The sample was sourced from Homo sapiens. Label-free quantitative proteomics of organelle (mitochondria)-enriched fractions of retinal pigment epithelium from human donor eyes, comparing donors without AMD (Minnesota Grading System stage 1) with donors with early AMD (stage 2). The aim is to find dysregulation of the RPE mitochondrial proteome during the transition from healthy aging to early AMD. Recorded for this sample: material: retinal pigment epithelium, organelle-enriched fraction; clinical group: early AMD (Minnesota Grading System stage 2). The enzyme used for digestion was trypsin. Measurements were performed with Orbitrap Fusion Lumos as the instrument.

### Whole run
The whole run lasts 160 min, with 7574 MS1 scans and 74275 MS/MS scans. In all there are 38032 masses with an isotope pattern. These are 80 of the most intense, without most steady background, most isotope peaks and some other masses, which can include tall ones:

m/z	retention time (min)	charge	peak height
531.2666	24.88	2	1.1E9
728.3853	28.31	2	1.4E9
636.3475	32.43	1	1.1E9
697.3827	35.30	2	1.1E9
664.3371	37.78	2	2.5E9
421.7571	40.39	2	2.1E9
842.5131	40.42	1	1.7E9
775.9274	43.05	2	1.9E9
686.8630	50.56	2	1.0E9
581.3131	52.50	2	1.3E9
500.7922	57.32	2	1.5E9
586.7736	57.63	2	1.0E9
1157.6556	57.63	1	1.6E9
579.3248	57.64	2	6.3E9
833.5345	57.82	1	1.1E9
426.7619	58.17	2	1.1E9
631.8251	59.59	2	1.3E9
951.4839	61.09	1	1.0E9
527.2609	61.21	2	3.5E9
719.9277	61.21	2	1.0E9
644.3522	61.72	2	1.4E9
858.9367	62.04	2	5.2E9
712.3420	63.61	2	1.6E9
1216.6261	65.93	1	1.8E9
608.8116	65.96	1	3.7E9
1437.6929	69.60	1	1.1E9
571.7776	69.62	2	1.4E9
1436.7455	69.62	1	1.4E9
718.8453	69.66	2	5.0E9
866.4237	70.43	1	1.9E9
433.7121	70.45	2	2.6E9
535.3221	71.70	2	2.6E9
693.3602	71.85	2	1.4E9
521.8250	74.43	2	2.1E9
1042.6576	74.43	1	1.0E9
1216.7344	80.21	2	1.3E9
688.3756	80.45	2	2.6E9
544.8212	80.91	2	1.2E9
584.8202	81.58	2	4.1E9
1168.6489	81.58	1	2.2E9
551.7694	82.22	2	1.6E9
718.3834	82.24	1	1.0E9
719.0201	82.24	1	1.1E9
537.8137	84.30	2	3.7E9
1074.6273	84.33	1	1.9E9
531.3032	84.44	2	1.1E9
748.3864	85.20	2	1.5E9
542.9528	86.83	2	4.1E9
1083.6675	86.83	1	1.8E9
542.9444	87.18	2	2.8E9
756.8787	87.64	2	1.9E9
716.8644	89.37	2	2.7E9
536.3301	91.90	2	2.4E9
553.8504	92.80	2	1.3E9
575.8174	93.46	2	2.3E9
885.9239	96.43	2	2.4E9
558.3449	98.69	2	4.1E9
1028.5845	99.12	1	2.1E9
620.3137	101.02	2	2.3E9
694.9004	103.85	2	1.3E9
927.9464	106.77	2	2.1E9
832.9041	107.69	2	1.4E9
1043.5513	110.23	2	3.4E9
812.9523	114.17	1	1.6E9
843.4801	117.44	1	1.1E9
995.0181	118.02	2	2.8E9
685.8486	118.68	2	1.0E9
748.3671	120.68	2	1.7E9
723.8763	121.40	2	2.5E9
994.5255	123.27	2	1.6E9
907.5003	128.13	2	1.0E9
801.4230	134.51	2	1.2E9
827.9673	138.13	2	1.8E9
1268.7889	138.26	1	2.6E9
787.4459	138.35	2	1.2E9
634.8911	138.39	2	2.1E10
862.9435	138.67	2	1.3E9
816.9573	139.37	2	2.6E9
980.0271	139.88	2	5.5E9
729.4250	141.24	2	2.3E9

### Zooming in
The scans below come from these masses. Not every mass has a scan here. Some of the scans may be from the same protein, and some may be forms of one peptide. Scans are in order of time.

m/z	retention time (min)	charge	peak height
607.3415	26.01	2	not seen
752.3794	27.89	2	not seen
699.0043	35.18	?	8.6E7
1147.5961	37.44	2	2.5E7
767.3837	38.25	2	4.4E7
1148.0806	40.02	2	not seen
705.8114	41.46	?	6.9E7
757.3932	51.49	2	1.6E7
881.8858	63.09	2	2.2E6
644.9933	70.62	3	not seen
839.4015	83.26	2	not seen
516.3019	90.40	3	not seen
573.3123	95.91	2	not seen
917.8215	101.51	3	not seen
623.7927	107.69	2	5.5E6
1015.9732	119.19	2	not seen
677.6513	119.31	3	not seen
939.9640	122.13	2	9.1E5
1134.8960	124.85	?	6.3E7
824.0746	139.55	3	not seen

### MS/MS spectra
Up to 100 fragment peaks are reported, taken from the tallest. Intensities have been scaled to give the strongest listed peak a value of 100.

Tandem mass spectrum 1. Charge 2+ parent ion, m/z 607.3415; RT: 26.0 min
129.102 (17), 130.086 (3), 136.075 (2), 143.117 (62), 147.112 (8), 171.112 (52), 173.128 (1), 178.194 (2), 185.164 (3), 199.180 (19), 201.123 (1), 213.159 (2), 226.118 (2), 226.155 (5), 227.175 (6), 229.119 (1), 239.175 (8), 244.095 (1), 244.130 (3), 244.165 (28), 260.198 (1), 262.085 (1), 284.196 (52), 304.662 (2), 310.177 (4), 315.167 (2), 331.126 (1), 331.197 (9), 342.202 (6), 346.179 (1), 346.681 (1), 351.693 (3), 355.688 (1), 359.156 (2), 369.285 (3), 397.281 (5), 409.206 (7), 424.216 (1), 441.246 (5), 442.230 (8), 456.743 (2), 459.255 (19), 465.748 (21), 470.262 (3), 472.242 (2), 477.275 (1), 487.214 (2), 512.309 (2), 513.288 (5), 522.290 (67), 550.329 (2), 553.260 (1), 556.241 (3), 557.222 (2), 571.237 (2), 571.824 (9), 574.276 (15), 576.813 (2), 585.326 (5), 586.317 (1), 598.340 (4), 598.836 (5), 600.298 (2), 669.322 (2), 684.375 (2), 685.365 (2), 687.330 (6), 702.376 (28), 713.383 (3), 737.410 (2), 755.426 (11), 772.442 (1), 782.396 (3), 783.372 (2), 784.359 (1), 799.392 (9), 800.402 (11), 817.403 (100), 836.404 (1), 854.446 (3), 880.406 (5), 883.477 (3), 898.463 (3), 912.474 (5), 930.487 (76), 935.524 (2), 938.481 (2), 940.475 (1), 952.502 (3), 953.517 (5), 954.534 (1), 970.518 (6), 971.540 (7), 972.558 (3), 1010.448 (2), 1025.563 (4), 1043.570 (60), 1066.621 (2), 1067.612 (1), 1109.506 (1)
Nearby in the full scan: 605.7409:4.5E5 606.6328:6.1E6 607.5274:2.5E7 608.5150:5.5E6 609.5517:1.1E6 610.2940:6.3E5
Fragment ions: y1-H2O+ = 129.10, y1-NH3+ = 130.09, a2+ = 143.12, y1+ = 147.11, b2+ = 171.11, int(VL-CO) = 185.16, int(LI-CO) = 199.18, int(ID-CO) = 201.12, int(VL) = 213.16, y2-H2O+ = 226.16, int(LI) = 227.18, int(ID) = 229.12, int(DK) = 244.13, y2+ = 244.17, b3+ = 284.20, int(DQS) = 331.13, y3+ = 331.20, int(LID) = 342.20, y6++ = 351.69, int(DKD) = 359.16, a4+ = 369.29, b4+ = 397.28, y7++ = 409.21, y4-H2O+ = 441.25, y4-NH3+ = 442.23, y8-H2O++ = 456.74, y4+ = 459.26, y8++ = 465.75, int(IDKD) = 472.24, int(DKDQ) = 487.21, b5+ = 512.31, y9-H2O++ = 513.29, y9++ = 522.29, y10++ = 571.82, parent-H2O++ = 598.34, parent-H2O++ 13C = 598.84, y6+ = 702.38, b7-H2O+ = 737.41, b7+ = 755.43, y7-H2O+ = 799.39, y7+ = 817.40, y8-H2O+ = 912.47, y8+ = 930.49, b9-H2O+ = 952.50, b9+ = 970.52, y9-H2O+ = 1025.56, y9+ = 1043.57
Best hit: AVLIDKDQSPK (99%)
Protein: 3-hydroxyisobutyryl-CoA hydrolase, mitochondrial (HIBCH, Q6NVY1)

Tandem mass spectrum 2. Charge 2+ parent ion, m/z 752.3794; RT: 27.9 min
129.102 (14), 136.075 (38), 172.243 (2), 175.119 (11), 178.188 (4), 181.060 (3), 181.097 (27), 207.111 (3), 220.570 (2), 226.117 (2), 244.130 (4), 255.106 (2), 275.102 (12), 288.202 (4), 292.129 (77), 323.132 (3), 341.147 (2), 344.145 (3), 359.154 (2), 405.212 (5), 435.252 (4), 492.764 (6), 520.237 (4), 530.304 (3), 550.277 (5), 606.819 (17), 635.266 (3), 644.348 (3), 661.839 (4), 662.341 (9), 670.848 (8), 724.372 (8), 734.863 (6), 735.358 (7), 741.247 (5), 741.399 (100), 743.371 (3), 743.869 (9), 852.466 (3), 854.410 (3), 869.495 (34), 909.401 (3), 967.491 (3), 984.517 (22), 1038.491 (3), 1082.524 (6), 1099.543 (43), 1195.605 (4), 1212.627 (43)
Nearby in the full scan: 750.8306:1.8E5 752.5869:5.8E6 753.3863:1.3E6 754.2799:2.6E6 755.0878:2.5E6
Fragment ions: Y immonium = 136.08, y1+ = 175.12, int(DK) = 244.13, b2-NH3+ = 275.10, y2+ = 288.20, b2+ = 292.13, int(IDD) = 344.15, int(DDK) = 359.15, b3+ = 405.21, y7++ = 435.25, y8++ = 492.76, b4+ = 520.24, y4+ = 530.30, y9++ = 550.28, y10++ = 606.82, b5+ = 635.27, y5+ = 644.35, y11-H2O++ = 661.84, y11-NH3++ = 662.34, y11++ = 670.85, y6-NH3+ = 724.37, y6+ = 741.40, parent-H2O++ = 743.37, parent-NH3++ = 743.87, y7-NH3+ = 852.47, y7+ = 869.50, y8-NH3+ = 967.49, y8+ = 984.52, y9-NH3+ = 1082.52, y9+ = 1099.54, y10-NH3+ = 1195.61, y10+ = 1212.63
Best hit: YQIDDKPNNQIR (99%)
Protein: Large ribosomal subunit protein mL65 (MRPS30, Q9NP92)

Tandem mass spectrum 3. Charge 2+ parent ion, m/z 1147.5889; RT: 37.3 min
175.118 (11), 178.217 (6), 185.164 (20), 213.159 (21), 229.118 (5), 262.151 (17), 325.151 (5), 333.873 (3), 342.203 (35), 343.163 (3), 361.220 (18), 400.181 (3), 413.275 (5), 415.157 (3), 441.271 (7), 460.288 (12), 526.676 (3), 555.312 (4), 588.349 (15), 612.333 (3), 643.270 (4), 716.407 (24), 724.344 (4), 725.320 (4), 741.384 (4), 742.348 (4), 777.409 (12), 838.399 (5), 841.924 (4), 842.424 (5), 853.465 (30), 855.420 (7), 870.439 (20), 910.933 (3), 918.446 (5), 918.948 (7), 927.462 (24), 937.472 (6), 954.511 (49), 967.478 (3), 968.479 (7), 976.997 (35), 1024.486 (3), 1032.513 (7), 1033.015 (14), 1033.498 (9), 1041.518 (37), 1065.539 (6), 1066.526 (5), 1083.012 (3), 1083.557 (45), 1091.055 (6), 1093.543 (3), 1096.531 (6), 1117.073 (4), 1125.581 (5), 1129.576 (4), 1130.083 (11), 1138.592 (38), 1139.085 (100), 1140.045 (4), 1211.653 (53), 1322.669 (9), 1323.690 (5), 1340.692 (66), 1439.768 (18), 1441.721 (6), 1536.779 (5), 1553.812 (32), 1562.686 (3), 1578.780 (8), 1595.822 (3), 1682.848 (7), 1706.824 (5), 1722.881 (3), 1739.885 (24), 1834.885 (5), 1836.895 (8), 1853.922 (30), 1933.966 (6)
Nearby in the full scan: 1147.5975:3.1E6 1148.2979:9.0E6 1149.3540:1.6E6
Fragment ions: y1+ = 175.12, a2+ = 185.16, b2+ = 213.16, int(VE) = 229.12, y2+ = 262.15, int(EVN-H2O) = 325.15, b3+ = 342.20, int(EVN) = 343.16, y3+ = 361.22, int(EVNG) = 400.18, a4+ = 413.28, int(NGEN) = 415.16, b4+ = 441.27, y4+ = 460.29, b5+ = 555.31, y5+ = 588.35, b6+ = 612.33, y6+ = 716.41, b7-NH3+ = 724.34, b7+ = 741.38, y13++ = 777.41, b8-NH3+ = 838.40, y14++ = 841.92, y14++ 13C = 842.42, y7+ = 853.47, b8+ = 855.42, y15++ = 870.44, y16-H2O++ = 918.45, y16-NH3++ = 918.95, y16++ = 927.46, b9-NH3+ = 937.47, y8+ = 954.51, b17++ = 967.48, y17-NH3++ = 968.48, y17++ = 977.00, y18-H2O++ = 1032.51, y18-NH3++ = 1033.02, y18++ = 1041.52, b10-H2O+ = 1065.54, y9+ = 1083.56, y19++ = 1091.06, parent-H2O++ = 1138.59, parent-NH3++ = 1139.09, y10+ = 1211.65, b12-H2O+ = 1322.67, y11-NH3+ = 1323.69, b12+ = 1340.69, y12+ = 1439.77, b13+ = 1441.72, y13-NH3+ = 1536.78, y13+ = 1553.81, b14+ = 1578.78, y14+ = 1682.85, b15+ = 1706.82, y15+ = 1739.89, b16+ = 1834.89, y16-NH3+ = 1836.90, y16+ = 1853.92, b17+ = 1933.97
Best hit: LVEVNGENVEKETHQQVVSR (99%)
Protein: Na(+)/H(+) exchange regulatory cofactor NHE-RF1 (NHERF1, O14745)

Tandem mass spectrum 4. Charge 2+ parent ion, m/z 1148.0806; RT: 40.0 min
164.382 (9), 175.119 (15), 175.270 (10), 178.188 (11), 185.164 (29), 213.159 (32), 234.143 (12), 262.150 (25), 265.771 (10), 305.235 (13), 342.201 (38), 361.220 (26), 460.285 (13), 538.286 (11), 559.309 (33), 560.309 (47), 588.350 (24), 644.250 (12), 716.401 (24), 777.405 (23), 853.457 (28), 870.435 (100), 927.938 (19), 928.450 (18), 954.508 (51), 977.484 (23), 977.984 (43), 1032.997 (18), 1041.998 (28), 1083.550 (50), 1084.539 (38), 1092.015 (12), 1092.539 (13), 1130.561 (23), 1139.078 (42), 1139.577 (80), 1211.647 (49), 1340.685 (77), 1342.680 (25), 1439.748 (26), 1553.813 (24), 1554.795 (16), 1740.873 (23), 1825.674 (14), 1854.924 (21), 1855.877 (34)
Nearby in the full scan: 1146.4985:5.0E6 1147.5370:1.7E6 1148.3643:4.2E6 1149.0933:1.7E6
Compared with scan 3, the neutral mass is about 0.98 Da heavier. Recurring here: scan 3's y7+, y8+, y9+, y10+, y12+, y13+, y13++ and y15++. Shifted by that mass, divided by the ion's charge: scan 3's y16++ to 927.94, y17++ to 977.48, y18++ to 1042.00.
Fragment ions: y1+ = 175.12, a2+ = 185.16, b2+ = 213.16, y2+ = 262.15, b3+ = 342.20, y3+ = 361.22, y4+ = 460.29, b5-H2O+ = 538.29, y5+ = 588.35, y6+ = 716.40, y13++ = 777.41, y7+ = 853.46, y15++ = 870.44, y16++ = 927.94, y8+ = 954.51, y17++ = 977.48, y17++ 13C = 977.98, y18-H2O++ = 1033.00, y18++ = 1042.00, y9+ = 1083.55, parent-H2O++ = 1139.08, parent-NH3++ = 1139.58, y10+ = 1211.65, y11+ = 1340.69, y12+ = 1439.75, y13+ = 1553.81
Best hit: LVEVN[Deamidated]GENVEKETHQQVVSR (98%)
Protein: Na(+)/H(+) exchange regulatory cofactor NHE-RF1 (NHERF1, O14745)

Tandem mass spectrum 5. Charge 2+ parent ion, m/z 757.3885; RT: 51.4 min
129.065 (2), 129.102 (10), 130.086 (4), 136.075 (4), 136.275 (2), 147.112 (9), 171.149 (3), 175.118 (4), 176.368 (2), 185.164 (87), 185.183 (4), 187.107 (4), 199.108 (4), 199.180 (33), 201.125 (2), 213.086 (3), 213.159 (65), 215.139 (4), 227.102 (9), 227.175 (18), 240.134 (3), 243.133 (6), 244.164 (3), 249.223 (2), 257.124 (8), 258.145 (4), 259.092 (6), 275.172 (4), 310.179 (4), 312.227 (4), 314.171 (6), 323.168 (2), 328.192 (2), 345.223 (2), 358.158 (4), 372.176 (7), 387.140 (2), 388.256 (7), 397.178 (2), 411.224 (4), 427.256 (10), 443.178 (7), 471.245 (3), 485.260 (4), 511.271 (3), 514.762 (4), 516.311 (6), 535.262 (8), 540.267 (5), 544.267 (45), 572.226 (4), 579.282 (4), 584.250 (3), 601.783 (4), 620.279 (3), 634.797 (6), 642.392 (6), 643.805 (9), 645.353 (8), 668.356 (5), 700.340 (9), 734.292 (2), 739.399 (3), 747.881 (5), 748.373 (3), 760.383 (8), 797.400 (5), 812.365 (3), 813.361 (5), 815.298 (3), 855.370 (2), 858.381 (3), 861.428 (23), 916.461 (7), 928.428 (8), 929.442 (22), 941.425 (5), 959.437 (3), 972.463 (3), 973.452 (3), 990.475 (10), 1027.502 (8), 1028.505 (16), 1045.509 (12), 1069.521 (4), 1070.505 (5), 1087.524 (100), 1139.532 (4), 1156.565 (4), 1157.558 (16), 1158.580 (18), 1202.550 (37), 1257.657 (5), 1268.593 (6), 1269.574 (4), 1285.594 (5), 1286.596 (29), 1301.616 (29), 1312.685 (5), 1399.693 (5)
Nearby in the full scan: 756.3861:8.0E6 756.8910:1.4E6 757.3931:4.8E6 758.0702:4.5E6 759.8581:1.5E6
Fragment ions: y1-H2O+ = 129.10, y1-NH3+ = 130.09, y1+ = 147.11, a2+ = 185.16, int(PE-CO) = 199.11, int(DP) = 213.09, b2+ = 213.16, int(PE) = 227.10, y2-NH3+ = 258.15, y2+ = 275.17, b3+ = 312.23, int(VVD) = 314.17, y6-NH3++ = 372.18, y3+ = 388.26, int(VVDP) = 411.22, b4+ = 427.26, int(DPET) = 443.18, y4+ = 516.31, y9-H2O++ = 535.26, y9++ = 544.27, y10++ = 601.78, y5+ = 645.35, y6+ = 760.38, y7+ = 861.43, y8-H2O+ = 972.46, y8-NH3+ = 973.45, y8+ = 990.48, y9-H2O+ = 1069.52, y9-NH3+ = 1070.51, y9+ = 1087.52, y10+ = 1202.55, y11+ = 1301.62
Best hit: LVVDPETDEQLQK (99%)
Protein: Na(+)/H(+) exchange regulatory cofactor NHE-RF1 (NHERF1, O14745)

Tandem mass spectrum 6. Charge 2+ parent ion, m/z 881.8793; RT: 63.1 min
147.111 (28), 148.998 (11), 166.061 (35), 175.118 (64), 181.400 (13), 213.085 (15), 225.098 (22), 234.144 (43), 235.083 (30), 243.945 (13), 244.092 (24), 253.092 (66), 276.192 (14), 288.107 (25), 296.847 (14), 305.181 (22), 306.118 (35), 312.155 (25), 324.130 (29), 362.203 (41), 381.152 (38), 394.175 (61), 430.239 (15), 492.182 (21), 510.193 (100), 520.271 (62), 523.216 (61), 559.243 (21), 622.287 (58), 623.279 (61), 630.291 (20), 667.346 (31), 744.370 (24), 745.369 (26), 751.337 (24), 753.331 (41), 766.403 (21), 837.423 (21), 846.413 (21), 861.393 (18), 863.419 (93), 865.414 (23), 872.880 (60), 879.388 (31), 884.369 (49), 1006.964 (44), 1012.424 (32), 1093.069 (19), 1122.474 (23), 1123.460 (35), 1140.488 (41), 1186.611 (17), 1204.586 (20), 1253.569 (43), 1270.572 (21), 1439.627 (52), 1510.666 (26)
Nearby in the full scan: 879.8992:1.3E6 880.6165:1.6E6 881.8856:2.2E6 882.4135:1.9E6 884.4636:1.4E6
Fragment ions: y1+ = 147.11, b1+ = 166.06, a2+ = 225.10, y2+ = 234.14, b2-H2O+ = 235.08, b2+ = 253.09, b3-H2O+ = 306.12, b3+ = 324.13, b4+ = 381.15, y3+ = 394.18, b5-H2O+ = 492.18, b5+ = 510.19, y4+ = 523.22, y5+ = 622.29, b6+ = 623.28, b7+ = 751.34, y6+ = 753.33, b8-H2O+ = 861.39, parent-H2O++ = 872.88, b8+ = 879.39, y7+ = 884.37, y8+ = 1012.42, y9-H2O+ = 1122.47, b10-H2O+ = 1123.46, y9+ = 1140.49, y10+ = 1253.57, y12+ = 1439.63, y13+ = 1510.67
Best hit: [Formyl]-HSAGELQQMMVEC[Carbamidomethyl]SK (85%); alternatively HS[Formyl]AGELQQMMVEC[Carbamidomethyl]SK (5%)
Protein: Carnitine O-palmitoyltransferase 2, mitochondrial (CPT2, P23786)

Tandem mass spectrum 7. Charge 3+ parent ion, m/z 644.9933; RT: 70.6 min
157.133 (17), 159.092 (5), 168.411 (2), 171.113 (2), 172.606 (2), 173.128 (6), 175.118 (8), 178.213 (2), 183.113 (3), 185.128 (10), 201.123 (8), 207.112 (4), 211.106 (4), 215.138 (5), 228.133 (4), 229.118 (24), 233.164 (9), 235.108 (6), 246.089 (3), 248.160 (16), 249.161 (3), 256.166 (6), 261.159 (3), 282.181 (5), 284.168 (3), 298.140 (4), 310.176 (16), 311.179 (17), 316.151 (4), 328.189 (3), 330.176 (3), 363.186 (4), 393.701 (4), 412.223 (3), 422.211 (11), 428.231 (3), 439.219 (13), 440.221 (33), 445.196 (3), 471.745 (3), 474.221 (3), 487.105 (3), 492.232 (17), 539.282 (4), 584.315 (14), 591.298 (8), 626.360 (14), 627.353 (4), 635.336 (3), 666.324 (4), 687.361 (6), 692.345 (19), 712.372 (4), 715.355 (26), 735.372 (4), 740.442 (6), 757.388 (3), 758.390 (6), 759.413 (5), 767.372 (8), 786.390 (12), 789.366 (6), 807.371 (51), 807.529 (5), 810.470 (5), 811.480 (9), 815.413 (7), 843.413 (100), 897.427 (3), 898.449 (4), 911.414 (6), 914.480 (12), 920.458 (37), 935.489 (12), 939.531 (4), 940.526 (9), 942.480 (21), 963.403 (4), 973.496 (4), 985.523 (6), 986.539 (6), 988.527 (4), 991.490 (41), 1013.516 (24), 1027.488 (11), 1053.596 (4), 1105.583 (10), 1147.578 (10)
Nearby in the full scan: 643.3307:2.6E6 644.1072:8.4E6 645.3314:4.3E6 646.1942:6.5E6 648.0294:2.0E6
Fragment ions: int(AI-CO) = 157.13, int(VA) = 171.11, int(TV-CO) = 173.13, int(TV-H2O) = 183.11, int(AI) = 185.13, int(TV) = 201.12, int(AGV) = 228.13, int(ID) = 229.12, y2+ = 248.16, int(DTV-H2O) = 298.14, int(DTV) = 316.15, y3+ = 363.19, b8++ = 393.70, b9++ = 422.21, int(DTVE) = 445.20, b10++ = 471.75, y4-H2O+ = 474.22, y4+ = 492.23, b6+ = 584.32, y5+ = 591.30, y13-H2O++ = 666.32, a7+ = 687.36, y6+ = 692.35, b15-H2O++ = 712.37, b7+ = 715.36, b8+ = 786.39, y7-H2O+ = 789.37, y7+ = 807.37, a9+ = 815.41, b9+ = 843.41, y8+ = 920.46, b10+ = 942.48, a11+ = 985.52, y9+ = 991.49, b11+ = 1013.52, y11+ = 1147.58
Best hit: VRGDVGMAGVAIDTVEDTK (99%)
Protein: Methylmalonyl-CoA mutase, mitochondrial (MMUT, P22033)

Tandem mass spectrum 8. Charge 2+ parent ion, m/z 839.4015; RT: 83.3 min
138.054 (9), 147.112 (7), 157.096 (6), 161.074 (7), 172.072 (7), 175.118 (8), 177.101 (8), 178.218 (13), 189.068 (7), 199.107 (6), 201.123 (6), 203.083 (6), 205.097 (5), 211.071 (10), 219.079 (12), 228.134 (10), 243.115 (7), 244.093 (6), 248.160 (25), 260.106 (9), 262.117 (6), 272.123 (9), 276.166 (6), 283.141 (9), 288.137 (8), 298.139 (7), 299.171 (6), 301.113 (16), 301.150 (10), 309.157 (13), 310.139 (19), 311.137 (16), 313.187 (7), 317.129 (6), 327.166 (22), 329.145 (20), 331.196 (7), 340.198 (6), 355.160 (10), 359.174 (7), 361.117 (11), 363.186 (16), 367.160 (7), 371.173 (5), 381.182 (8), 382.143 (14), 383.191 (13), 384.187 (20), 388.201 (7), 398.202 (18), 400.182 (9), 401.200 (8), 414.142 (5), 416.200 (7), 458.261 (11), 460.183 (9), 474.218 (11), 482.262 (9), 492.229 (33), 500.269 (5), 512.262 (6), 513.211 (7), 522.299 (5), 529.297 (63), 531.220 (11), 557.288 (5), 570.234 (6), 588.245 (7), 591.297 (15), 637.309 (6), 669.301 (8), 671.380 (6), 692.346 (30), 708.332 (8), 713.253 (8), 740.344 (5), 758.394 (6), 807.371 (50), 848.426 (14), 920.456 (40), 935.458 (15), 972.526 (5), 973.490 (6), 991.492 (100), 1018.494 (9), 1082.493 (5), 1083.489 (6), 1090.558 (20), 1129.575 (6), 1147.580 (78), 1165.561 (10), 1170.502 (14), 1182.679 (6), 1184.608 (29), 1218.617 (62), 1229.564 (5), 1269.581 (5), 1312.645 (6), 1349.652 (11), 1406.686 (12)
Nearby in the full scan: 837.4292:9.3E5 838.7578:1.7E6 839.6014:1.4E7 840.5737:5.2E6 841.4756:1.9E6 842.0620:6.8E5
Relative to scan 7, this peptide measures about 255.17 Da lighter. Shared peaks include scan 7's y3+, y4+, y5+, y6+, y7+, y8+, y9+ and y11+. Shifted by that mass: that scan's b6+ to 329.15 (b4+ here), b7+ to 460.18 (b5+ here), b8+ to 531.22 (b6+ here), b9+ to 588.25 (b7+ here).
Fragment ions: y1+ = 147.11, int(VG) = 157.10, int(GM-CO) = 161.07, int(GM) = 189.07, int(TV) = 201.12, int(MA) = 203.08, int(AGV) = 228.13, y2+ = 248.16, int(GMA) = 260.11, b3+ = 272.12, int(VGM) = 288.14, int(AGVA) = 299.17, a4+ = 301.15, b4-H2O+ = 311.14, int(GMAG) = 317.13, b4+ = 329.15, int(VGMA) = 359.17, y3+ = 363.19, int(AIDT) = 401.20, b5+ = 460.18, y4-H2O+ = 474.22, y4+ = 492.23, b6-H2O+ = 513.21, b6+ = 531.22, b7-H2O+ = 570.23, b7+ = 588.25, y5+ = 591.30, b8-H2O+ = 669.30, y6+ = 692.35, b9-H2O+ = 740.34, y7+ = 807.37, y8+ = 920.46, y9+ = 991.49, y10+ = 1090.56, y11-H2O+ = 1129.58, y11+ = 1147.58, y12+ = 1218.62, y13+ = 1349.65, y14+ = 1406.69
Best hit: GDVGMAGVAIDTVEDTK (99%)
Protein: Methylmalonyl-CoA mutase, mitochondrial (MMUT, P22033)

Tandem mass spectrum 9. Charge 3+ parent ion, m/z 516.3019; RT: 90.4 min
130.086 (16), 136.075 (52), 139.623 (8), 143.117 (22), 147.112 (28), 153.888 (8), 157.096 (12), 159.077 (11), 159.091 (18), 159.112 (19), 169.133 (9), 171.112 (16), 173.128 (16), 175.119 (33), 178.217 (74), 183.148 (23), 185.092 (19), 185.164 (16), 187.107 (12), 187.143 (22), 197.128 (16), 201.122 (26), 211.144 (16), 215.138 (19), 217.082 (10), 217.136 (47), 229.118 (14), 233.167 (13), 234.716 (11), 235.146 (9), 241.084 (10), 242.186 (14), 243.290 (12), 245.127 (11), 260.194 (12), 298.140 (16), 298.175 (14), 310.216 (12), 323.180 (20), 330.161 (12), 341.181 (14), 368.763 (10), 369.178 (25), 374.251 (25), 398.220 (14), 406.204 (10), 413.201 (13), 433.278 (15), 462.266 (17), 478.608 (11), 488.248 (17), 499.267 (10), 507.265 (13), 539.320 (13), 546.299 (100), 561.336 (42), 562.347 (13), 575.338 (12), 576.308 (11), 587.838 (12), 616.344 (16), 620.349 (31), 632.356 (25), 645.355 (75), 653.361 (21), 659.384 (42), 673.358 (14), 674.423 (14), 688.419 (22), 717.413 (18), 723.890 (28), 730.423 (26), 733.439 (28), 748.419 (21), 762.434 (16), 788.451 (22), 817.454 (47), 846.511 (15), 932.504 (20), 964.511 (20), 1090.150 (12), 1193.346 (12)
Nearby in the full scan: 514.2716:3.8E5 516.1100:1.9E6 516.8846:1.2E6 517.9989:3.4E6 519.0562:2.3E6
Fragment ions: b3-H2O++ = 169.13, y1+ = 175.12, b2+ = 242.19, y3+ = 374.25, y13+++ = 478.61, y5+ = 546.30, y12++ = 653.36, y6+ = 659.38, y13++ = 717.41, y7+ = 730.42, y8+ = 817.45
Best hit: IKLDLFSALGDAKR (99%)
Protein: Macoilin (MACO1, Q8N5G2)

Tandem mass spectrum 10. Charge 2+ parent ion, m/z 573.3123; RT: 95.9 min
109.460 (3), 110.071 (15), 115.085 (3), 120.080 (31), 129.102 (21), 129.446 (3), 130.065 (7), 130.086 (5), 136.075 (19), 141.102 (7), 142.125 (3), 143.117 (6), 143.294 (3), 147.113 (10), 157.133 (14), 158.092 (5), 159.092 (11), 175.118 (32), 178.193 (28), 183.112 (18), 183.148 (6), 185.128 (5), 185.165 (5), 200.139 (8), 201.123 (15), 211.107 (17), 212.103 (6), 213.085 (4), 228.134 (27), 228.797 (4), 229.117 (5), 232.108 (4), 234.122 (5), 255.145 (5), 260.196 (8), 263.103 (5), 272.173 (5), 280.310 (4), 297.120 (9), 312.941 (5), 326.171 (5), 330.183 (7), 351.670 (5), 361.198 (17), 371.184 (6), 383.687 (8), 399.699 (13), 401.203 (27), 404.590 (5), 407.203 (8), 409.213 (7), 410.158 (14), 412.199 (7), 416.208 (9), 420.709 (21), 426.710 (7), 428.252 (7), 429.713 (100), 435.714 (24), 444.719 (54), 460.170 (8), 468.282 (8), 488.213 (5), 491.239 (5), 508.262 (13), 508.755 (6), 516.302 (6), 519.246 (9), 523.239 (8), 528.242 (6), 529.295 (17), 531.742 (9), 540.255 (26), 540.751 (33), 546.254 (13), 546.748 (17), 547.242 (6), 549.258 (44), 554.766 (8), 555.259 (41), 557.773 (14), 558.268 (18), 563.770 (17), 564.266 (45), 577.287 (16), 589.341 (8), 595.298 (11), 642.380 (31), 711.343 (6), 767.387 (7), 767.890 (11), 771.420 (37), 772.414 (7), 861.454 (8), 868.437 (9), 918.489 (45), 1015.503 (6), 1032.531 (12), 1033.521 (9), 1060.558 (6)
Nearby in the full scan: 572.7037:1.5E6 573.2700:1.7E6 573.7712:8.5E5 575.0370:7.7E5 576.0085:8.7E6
Fragment ions: F immonium = 120.08, y1-H2O+ = 129.10, y1-NH3+ = 130.09, y1+ = 147.11, a2+ = 200.14, b2-NH3+ = 211.11, b2+ = 228.13, y2+ = 260.20, y4+ = 428.25, y9-NH3++ = 508.26, y5+ = 529.30, y6+ = 642.38, y7+ = 771.42, y8+ = 918.49, y9-NH3+ = 1015.50, y9+ = 1032.53
Best hit: LNFELTD[Dehydrated]ALK (85%)
Protein: Carnitine O-palmitoyltransferase 2, mitochondrial (CPT2, P23786)

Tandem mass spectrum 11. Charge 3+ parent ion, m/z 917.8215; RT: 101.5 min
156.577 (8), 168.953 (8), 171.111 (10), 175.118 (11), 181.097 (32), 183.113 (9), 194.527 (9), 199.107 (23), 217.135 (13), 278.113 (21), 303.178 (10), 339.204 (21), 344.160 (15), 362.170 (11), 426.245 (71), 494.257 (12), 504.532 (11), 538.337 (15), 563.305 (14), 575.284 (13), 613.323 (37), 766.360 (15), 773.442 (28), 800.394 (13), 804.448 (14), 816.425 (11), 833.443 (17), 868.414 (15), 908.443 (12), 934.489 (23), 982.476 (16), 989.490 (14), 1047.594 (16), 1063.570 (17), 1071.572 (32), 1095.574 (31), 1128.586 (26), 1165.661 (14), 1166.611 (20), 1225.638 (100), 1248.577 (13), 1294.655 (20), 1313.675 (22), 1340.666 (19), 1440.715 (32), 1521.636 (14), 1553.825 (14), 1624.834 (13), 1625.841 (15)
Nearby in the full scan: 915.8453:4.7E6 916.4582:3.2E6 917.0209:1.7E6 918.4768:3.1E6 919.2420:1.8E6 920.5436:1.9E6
Fragment ions: int(VA) = 171.11, y1+ = 175.12, int(PT-H2O) = 181.10, b2-H2O+ = 183.11, int(PT) = 199.11, int(PLQ) = 339.20, int(PTY-H2O) = 344.16, int(PTY) = 362.17, y4+ = 426.25, y5+ = 563.31, y12++ = 613.32, y7+ = 773.44, y10+ = 1071.57, y22++ = 1095.57, y11+ = 1128.59, y12+ = 1225.64, y14+ = 1440.72, y15+ = 1553.83, y16+ = 1624.83, y16+ 13C = 1625.84
Best hit: LSPTYPLQAGVALTNPGPSNPLHPGPR (90%)
Protein: Isoform 2 of C-terminal-binding protein 2 (CTBP2, P56545-2)

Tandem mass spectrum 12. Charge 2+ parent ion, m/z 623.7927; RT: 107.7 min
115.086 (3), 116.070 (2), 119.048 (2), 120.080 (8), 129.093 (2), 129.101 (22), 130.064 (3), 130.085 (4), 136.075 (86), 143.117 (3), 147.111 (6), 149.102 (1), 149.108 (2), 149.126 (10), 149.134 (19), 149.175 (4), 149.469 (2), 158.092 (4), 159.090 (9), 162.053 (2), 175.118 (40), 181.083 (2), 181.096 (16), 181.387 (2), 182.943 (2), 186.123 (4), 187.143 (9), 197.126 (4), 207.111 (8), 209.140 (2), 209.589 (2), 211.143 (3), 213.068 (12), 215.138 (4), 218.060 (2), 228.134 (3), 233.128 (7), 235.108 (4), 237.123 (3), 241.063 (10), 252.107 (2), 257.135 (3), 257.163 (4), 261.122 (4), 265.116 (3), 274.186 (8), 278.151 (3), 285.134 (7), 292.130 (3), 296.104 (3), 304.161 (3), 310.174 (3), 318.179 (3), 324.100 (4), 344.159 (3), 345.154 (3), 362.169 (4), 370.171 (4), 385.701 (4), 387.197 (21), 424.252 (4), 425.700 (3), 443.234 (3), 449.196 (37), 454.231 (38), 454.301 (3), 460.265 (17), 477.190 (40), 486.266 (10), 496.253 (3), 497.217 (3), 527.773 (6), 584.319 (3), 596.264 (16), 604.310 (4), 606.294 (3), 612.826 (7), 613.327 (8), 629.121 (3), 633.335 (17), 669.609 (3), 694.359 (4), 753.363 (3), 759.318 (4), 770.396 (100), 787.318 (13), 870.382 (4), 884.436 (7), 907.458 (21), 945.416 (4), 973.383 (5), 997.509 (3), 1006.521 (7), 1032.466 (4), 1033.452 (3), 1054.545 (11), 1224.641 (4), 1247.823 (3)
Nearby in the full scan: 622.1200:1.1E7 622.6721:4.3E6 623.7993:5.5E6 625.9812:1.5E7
Fragment ions: F immonium = 120.08, Y immonium = 136.08, y1-NH3+ = 158.09, W immonium = 159.09, y1+ = 175.12, int(PV) = 197.13, a2+ = 213.07, b2+ = 241.06, y2-NH3+ = 257.16, y2+ = 274.19, int(HF) = 285.13, y5++ = 385.70, y3-NH3+ = 443.23, a4+ = 449.20, y6++ = 454.23, y3+ = 460.27, b4+ = 477.19, int(FYW) = 497.22, y5-NH3+ = 753.36, y5+ = 770.40, b6+ = 787.32, y6+ = 907.46, y7+ = 1006.52
Best hit: C[Pyro-carbamidomethyl]PVHFYWVR (75%)
Protein: Large ribosomal subunit protein mL65 (MRPS30, Q9NP92), if the peptide is right

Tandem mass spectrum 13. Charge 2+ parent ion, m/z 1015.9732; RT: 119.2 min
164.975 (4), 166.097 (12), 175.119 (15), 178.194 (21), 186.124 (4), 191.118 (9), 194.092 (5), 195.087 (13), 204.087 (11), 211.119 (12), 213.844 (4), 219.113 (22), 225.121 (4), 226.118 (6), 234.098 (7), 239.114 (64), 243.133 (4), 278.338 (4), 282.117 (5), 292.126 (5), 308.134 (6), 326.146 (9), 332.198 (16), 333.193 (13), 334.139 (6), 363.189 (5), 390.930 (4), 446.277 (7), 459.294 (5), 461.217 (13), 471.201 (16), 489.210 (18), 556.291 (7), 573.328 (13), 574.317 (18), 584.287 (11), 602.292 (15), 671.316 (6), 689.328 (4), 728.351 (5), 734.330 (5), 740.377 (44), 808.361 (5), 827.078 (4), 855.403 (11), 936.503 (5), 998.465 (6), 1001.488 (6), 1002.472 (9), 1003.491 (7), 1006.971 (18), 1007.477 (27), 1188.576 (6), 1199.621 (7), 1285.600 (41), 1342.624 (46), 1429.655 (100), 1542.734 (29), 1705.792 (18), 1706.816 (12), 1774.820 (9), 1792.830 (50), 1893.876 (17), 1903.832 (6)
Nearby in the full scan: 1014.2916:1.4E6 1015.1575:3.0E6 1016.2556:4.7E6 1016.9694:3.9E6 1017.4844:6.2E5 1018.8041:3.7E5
Fragment ions: y1+ = 175.12, a2+ = 211.12, b2+ = 239.11, b3-H2O+ = 308.13, b3+ = 326.15, y3+ = 333.19, y4+ = 446.28, a4+ = 461.22, b4-H2O+ = 471.20, b4+ = 489.21, b5-H2O+ = 584.29, b5+ = 602.29, b6-H2O+ = 671.32, b6+ = 689.33, y6+ = 740.38, y7+ = 855.40, y8+ = 1002.47, parent-H2O++ = 1006.97, parent-H2O++ 13C = 1007.48, y10+ = 1285.60, y11+ = 1342.62, y12+ = 1429.66, y13+ = 1542.73, y14+ = 1705.79, y15-H2O+ = 1774.82, y15+ = 1792.83, y16+ = 1893.88
Best hit: HTSYISGPWFDMYLSAR (99%)
Protein: Carnitine O-palmitoyltransferase 2, mitochondrial (CPT2, P23786)

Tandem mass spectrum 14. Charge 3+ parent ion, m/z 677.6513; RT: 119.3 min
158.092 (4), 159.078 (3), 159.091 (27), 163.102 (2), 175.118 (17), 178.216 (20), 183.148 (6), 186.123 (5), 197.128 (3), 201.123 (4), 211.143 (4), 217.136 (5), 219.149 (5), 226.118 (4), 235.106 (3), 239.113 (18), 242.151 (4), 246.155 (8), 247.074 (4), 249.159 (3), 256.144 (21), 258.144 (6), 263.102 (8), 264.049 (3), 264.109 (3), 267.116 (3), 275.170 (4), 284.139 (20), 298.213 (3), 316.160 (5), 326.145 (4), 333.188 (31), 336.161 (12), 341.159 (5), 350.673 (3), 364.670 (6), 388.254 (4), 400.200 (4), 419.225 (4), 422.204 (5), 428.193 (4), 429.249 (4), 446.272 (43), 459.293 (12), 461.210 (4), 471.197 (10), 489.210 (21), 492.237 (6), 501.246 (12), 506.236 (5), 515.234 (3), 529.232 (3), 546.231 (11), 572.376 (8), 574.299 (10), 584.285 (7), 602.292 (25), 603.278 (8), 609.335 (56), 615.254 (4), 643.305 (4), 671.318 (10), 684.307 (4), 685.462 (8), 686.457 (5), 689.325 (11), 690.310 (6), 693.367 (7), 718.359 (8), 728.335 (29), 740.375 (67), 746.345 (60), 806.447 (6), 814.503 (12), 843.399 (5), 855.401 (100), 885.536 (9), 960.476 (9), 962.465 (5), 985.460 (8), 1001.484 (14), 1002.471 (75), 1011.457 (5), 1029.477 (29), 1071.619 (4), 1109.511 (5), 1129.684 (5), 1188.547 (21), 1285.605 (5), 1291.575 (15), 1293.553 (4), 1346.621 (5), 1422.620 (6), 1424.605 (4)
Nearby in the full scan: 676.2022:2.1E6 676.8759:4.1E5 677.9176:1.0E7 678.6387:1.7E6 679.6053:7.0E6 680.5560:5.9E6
The same neutral mass as scan 13, at another charge and at about the same time. Recurring here: that scan's b6+, y1+, y3+, y4+, y6+, y7+, y8+ and y10+.
Fragment ions: y1-NH3+ = 158.09, int(SA) = 159.08, W immonium = 159.09, y1+ = 175.12, int(IS) = 201.12, int(FD-CO) = 235.11, b2+ = 239.11, y2+ = 246.16, int(DM) = 247.07, int(PW-CO) = 256.14, int(ISG) = 258.14, int(FD) = 263.10, int(PW) = 284.14, y3-NH3+ = 316.16, b3+ = 326.15, y3+ = 333.19, b6-H2O++ = 336.16, int(GPW) = 341.16, b7-H2O++ = 364.67, b8++ = 422.20, int(SGPW) = 428.19, y4-NH3+ = 429.25, y4+ = 446.27, b4-H2O+ = 471.20, b4+ = 489.21, b9-H2O++ = 506.24, int(PWFD) = 546.23, a5+ = 574.30, b5-H2O+ = 584.29, b5+ = 602.29, y5+ = 609.34, y10++ = 643.31, b6-H2O+ = 671.32, b6+ = 689.33, b7-H2O+ = 728.34, y6+ = 740.38, b7+ = 746.35, b8+ = 843.40, y7+ = 855.40, a9+ = 1001.48, y8+ = 1002.47, b9-H2O+ = 1011.46, b9+ = 1029.48, y9+ = 1188.55, y10+ = 1285.61, b11+ = 1291.58, b12+ = 1422.62
Best hit: HTSYISGPWFDMYLSAR (99%)
Protein: Carnitine O-palmitoyltransferase 2, mitochondrial (CPT2, P23786)

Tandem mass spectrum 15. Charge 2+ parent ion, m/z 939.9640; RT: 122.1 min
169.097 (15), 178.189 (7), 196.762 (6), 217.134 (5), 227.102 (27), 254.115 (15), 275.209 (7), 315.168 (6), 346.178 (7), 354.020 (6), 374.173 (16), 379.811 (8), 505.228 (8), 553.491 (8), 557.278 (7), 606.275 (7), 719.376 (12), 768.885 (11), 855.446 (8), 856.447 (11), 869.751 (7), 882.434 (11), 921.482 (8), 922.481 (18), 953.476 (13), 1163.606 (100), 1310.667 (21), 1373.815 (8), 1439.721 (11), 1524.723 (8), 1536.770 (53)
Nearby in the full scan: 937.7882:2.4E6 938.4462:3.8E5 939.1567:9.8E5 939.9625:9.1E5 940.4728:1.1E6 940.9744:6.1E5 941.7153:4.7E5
Fragment ions: int(PA) = 169.10, int(PE) = 227.10, b3-H2O+ = 254.12, int(PEF) = 374.17, y4+ = 505.23, y5+ = 606.28, y6+ = 719.38, y13++ = 768.89, y7+ = 882.43, y8+ = 953.48, y10+ = 1163.61, y11+ = 1310.67, y12+ = 1439.72, y13+ = 1536.77
Best hit: SSPAPEFPLAYLTSENR (99%)
Protein: Carnitine O-palmitoyltransferase 2, mitochondrial (CPT2, P23786)

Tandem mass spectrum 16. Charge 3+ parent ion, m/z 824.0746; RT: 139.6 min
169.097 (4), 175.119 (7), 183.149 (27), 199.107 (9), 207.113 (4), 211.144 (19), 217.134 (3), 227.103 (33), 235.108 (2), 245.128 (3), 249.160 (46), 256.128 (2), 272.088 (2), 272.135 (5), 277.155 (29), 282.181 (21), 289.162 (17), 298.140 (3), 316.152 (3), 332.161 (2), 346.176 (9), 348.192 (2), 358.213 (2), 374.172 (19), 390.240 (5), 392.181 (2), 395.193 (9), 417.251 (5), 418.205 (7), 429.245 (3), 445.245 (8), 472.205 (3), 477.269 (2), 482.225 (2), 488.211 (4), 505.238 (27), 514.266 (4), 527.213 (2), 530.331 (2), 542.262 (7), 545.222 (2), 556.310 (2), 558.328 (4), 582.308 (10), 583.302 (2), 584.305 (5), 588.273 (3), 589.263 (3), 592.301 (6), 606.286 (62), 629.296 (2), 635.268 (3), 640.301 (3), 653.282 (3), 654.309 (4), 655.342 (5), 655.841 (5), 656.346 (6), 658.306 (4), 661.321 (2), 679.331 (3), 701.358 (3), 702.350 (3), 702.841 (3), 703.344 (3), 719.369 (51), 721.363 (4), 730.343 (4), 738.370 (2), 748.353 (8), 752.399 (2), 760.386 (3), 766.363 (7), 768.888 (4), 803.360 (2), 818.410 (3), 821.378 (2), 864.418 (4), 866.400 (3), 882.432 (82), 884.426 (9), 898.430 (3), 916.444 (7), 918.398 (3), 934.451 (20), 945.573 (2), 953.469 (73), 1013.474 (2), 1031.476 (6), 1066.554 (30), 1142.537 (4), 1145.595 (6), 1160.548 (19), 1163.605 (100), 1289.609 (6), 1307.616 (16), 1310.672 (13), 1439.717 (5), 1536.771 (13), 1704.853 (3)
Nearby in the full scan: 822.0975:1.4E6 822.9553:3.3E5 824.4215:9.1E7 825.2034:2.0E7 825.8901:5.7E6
Compared with scan 15, this peptide measures about 591.29 Da heavier. The peaks in common include that scan's y6+, y7+, y8+, y10+, y11+, y12+, y13+ and y13++.
Fragment ions: int(PA) = 169.10, y1+ = 175.12, int(PL-CO) = 183.15, int(PE-CO) = 199.11, int(AY-CO) = 207.11, int(PL) = 211.14, int(FP-CO) = 217.13, int(PE) = 227.10, int(AY) = 235.11, int(FP) = 245.13, a2+ = 249.16, int(SPA) = 256.13, y2-NH3+ = 272.14, b2+ = 277.16, int(PLA) = 282.18, y2+ = 289.16, int(APE) = 298.14, int(LSD) = 316.15, int(LAY) = 348.19, int(FPL) = 358.21, int(PEF) = 374.17, b3+ = 390.24, int(PAPE) = 395.19, y3+ = 418.21, int(PLAY) = 445.25, b4+ = 477.27, y4-NH3+ = 488.21, y4+ = 505.24, int(PAPEF) = 542.26, int(PLAYL) = 558.33, y10++ = 582.31, int(PEFPL) = 584.31, y5-H2O+ = 588.27, y5-NH3+ = 589.26, b5+ = 592.30, y5+ = 606.29, int(PEFPLA) = 655.34, y11++ = 655.84, y11++ 13C = 656.35, b6-H2O+ = 661.32, b6+ = 679.33, y6-H2O+ = 701.36, y6+ = 719.37, a7+ = 738.37, b7-H2O+ = 748.35, b7+ = 766.36, y13++ = 768.89, y7-H2O+ = 864.42, y7+ = 882.43, b9-H2O+ = 916.44, b9+ = 934.45, y8+ = 953.47, y9+ = 1066.55, b11-H2O+ = 1142.54, y10-H2O+ = 1145.60, b11+ = 1160.55, y10+ = 1163.61, b12-H2O+ = 1289.61, b12+ = 1307.62, y11+ = 1310.67, y12+ = 1439.72, y13+ = 1536.77, y15+ = 1704.85
Best hit: YILSDSSPAPEFPLAYLTSENR (99%)
Protein: Carnitine O-palmitoyltransferase 2, mitochondrial (CPT2, P23786)

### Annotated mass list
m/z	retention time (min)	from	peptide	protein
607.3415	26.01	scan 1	AVLIDKDQSPK	HIBCH
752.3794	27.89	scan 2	YQIDDKPNNQIR	MRPS30
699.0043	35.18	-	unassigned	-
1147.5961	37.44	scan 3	LVEVNGENVEKETHQQVVSR	NHERF1
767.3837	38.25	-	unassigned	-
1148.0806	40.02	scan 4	LVEVN[Deamidated]GENVEKETHQQVVSR	NHERF1
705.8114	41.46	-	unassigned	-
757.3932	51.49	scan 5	LVVDPETDEQLQK	NHERF1
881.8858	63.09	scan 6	[Formyl]-HSAGELQQMMVEC[Carbamidomethyl]SK (site uncertain)	CPT2
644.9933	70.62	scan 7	VRGDVGMAGVAIDTVEDTK	MMUT
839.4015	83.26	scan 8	GDVGMAGVAIDTVEDTK	MMUT
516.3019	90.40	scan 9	IKLDLFSALGDAKR	MACO1
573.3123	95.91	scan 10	LNFELTD[Dehydrated]ALK	CPT2
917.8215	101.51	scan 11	LSPTYPLQAGVALTNPGPSNPLHPGPR	CTBP2
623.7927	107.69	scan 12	C[Pyro-carbamidomethyl]PVHFYWVR (uncertain)	MRPS30, if the peptide is right
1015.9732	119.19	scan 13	HTSYISGPWFDMYLSAR	CPT2
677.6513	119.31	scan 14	HTSYISGPWFDMYLSAR	CPT2
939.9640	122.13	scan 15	SSPAPEFPLAYLTSENR	CPT2
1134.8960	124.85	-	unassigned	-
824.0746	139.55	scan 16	YILSDSSPAPEFPLAYLTSENR	CPT2

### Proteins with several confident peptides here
- Scans 3, 4 and 5: 2 peptides of Na(+)/H(+) exchange regulatory cofactor NHE-RF1 (NHERF1, O14745). These scans cover residues 59-78 and 89-101 of its 358 residues.
- Scans 6, 10, 13, 14, 15 and 16: 5 peptides of Carnitine O-palmitoyltransferase 2, mitochondrial (CPT2, P23786). These scans cover residues 108-124, 275-296, 415-424 and 523-537 of its 658 residues.
- Scans 7 and 8: 2 peptides of Methylmalonyl-CoA mutase, mitochondrial (MMUT, P22033). These scans cover residues 153-171 of its 750 residues.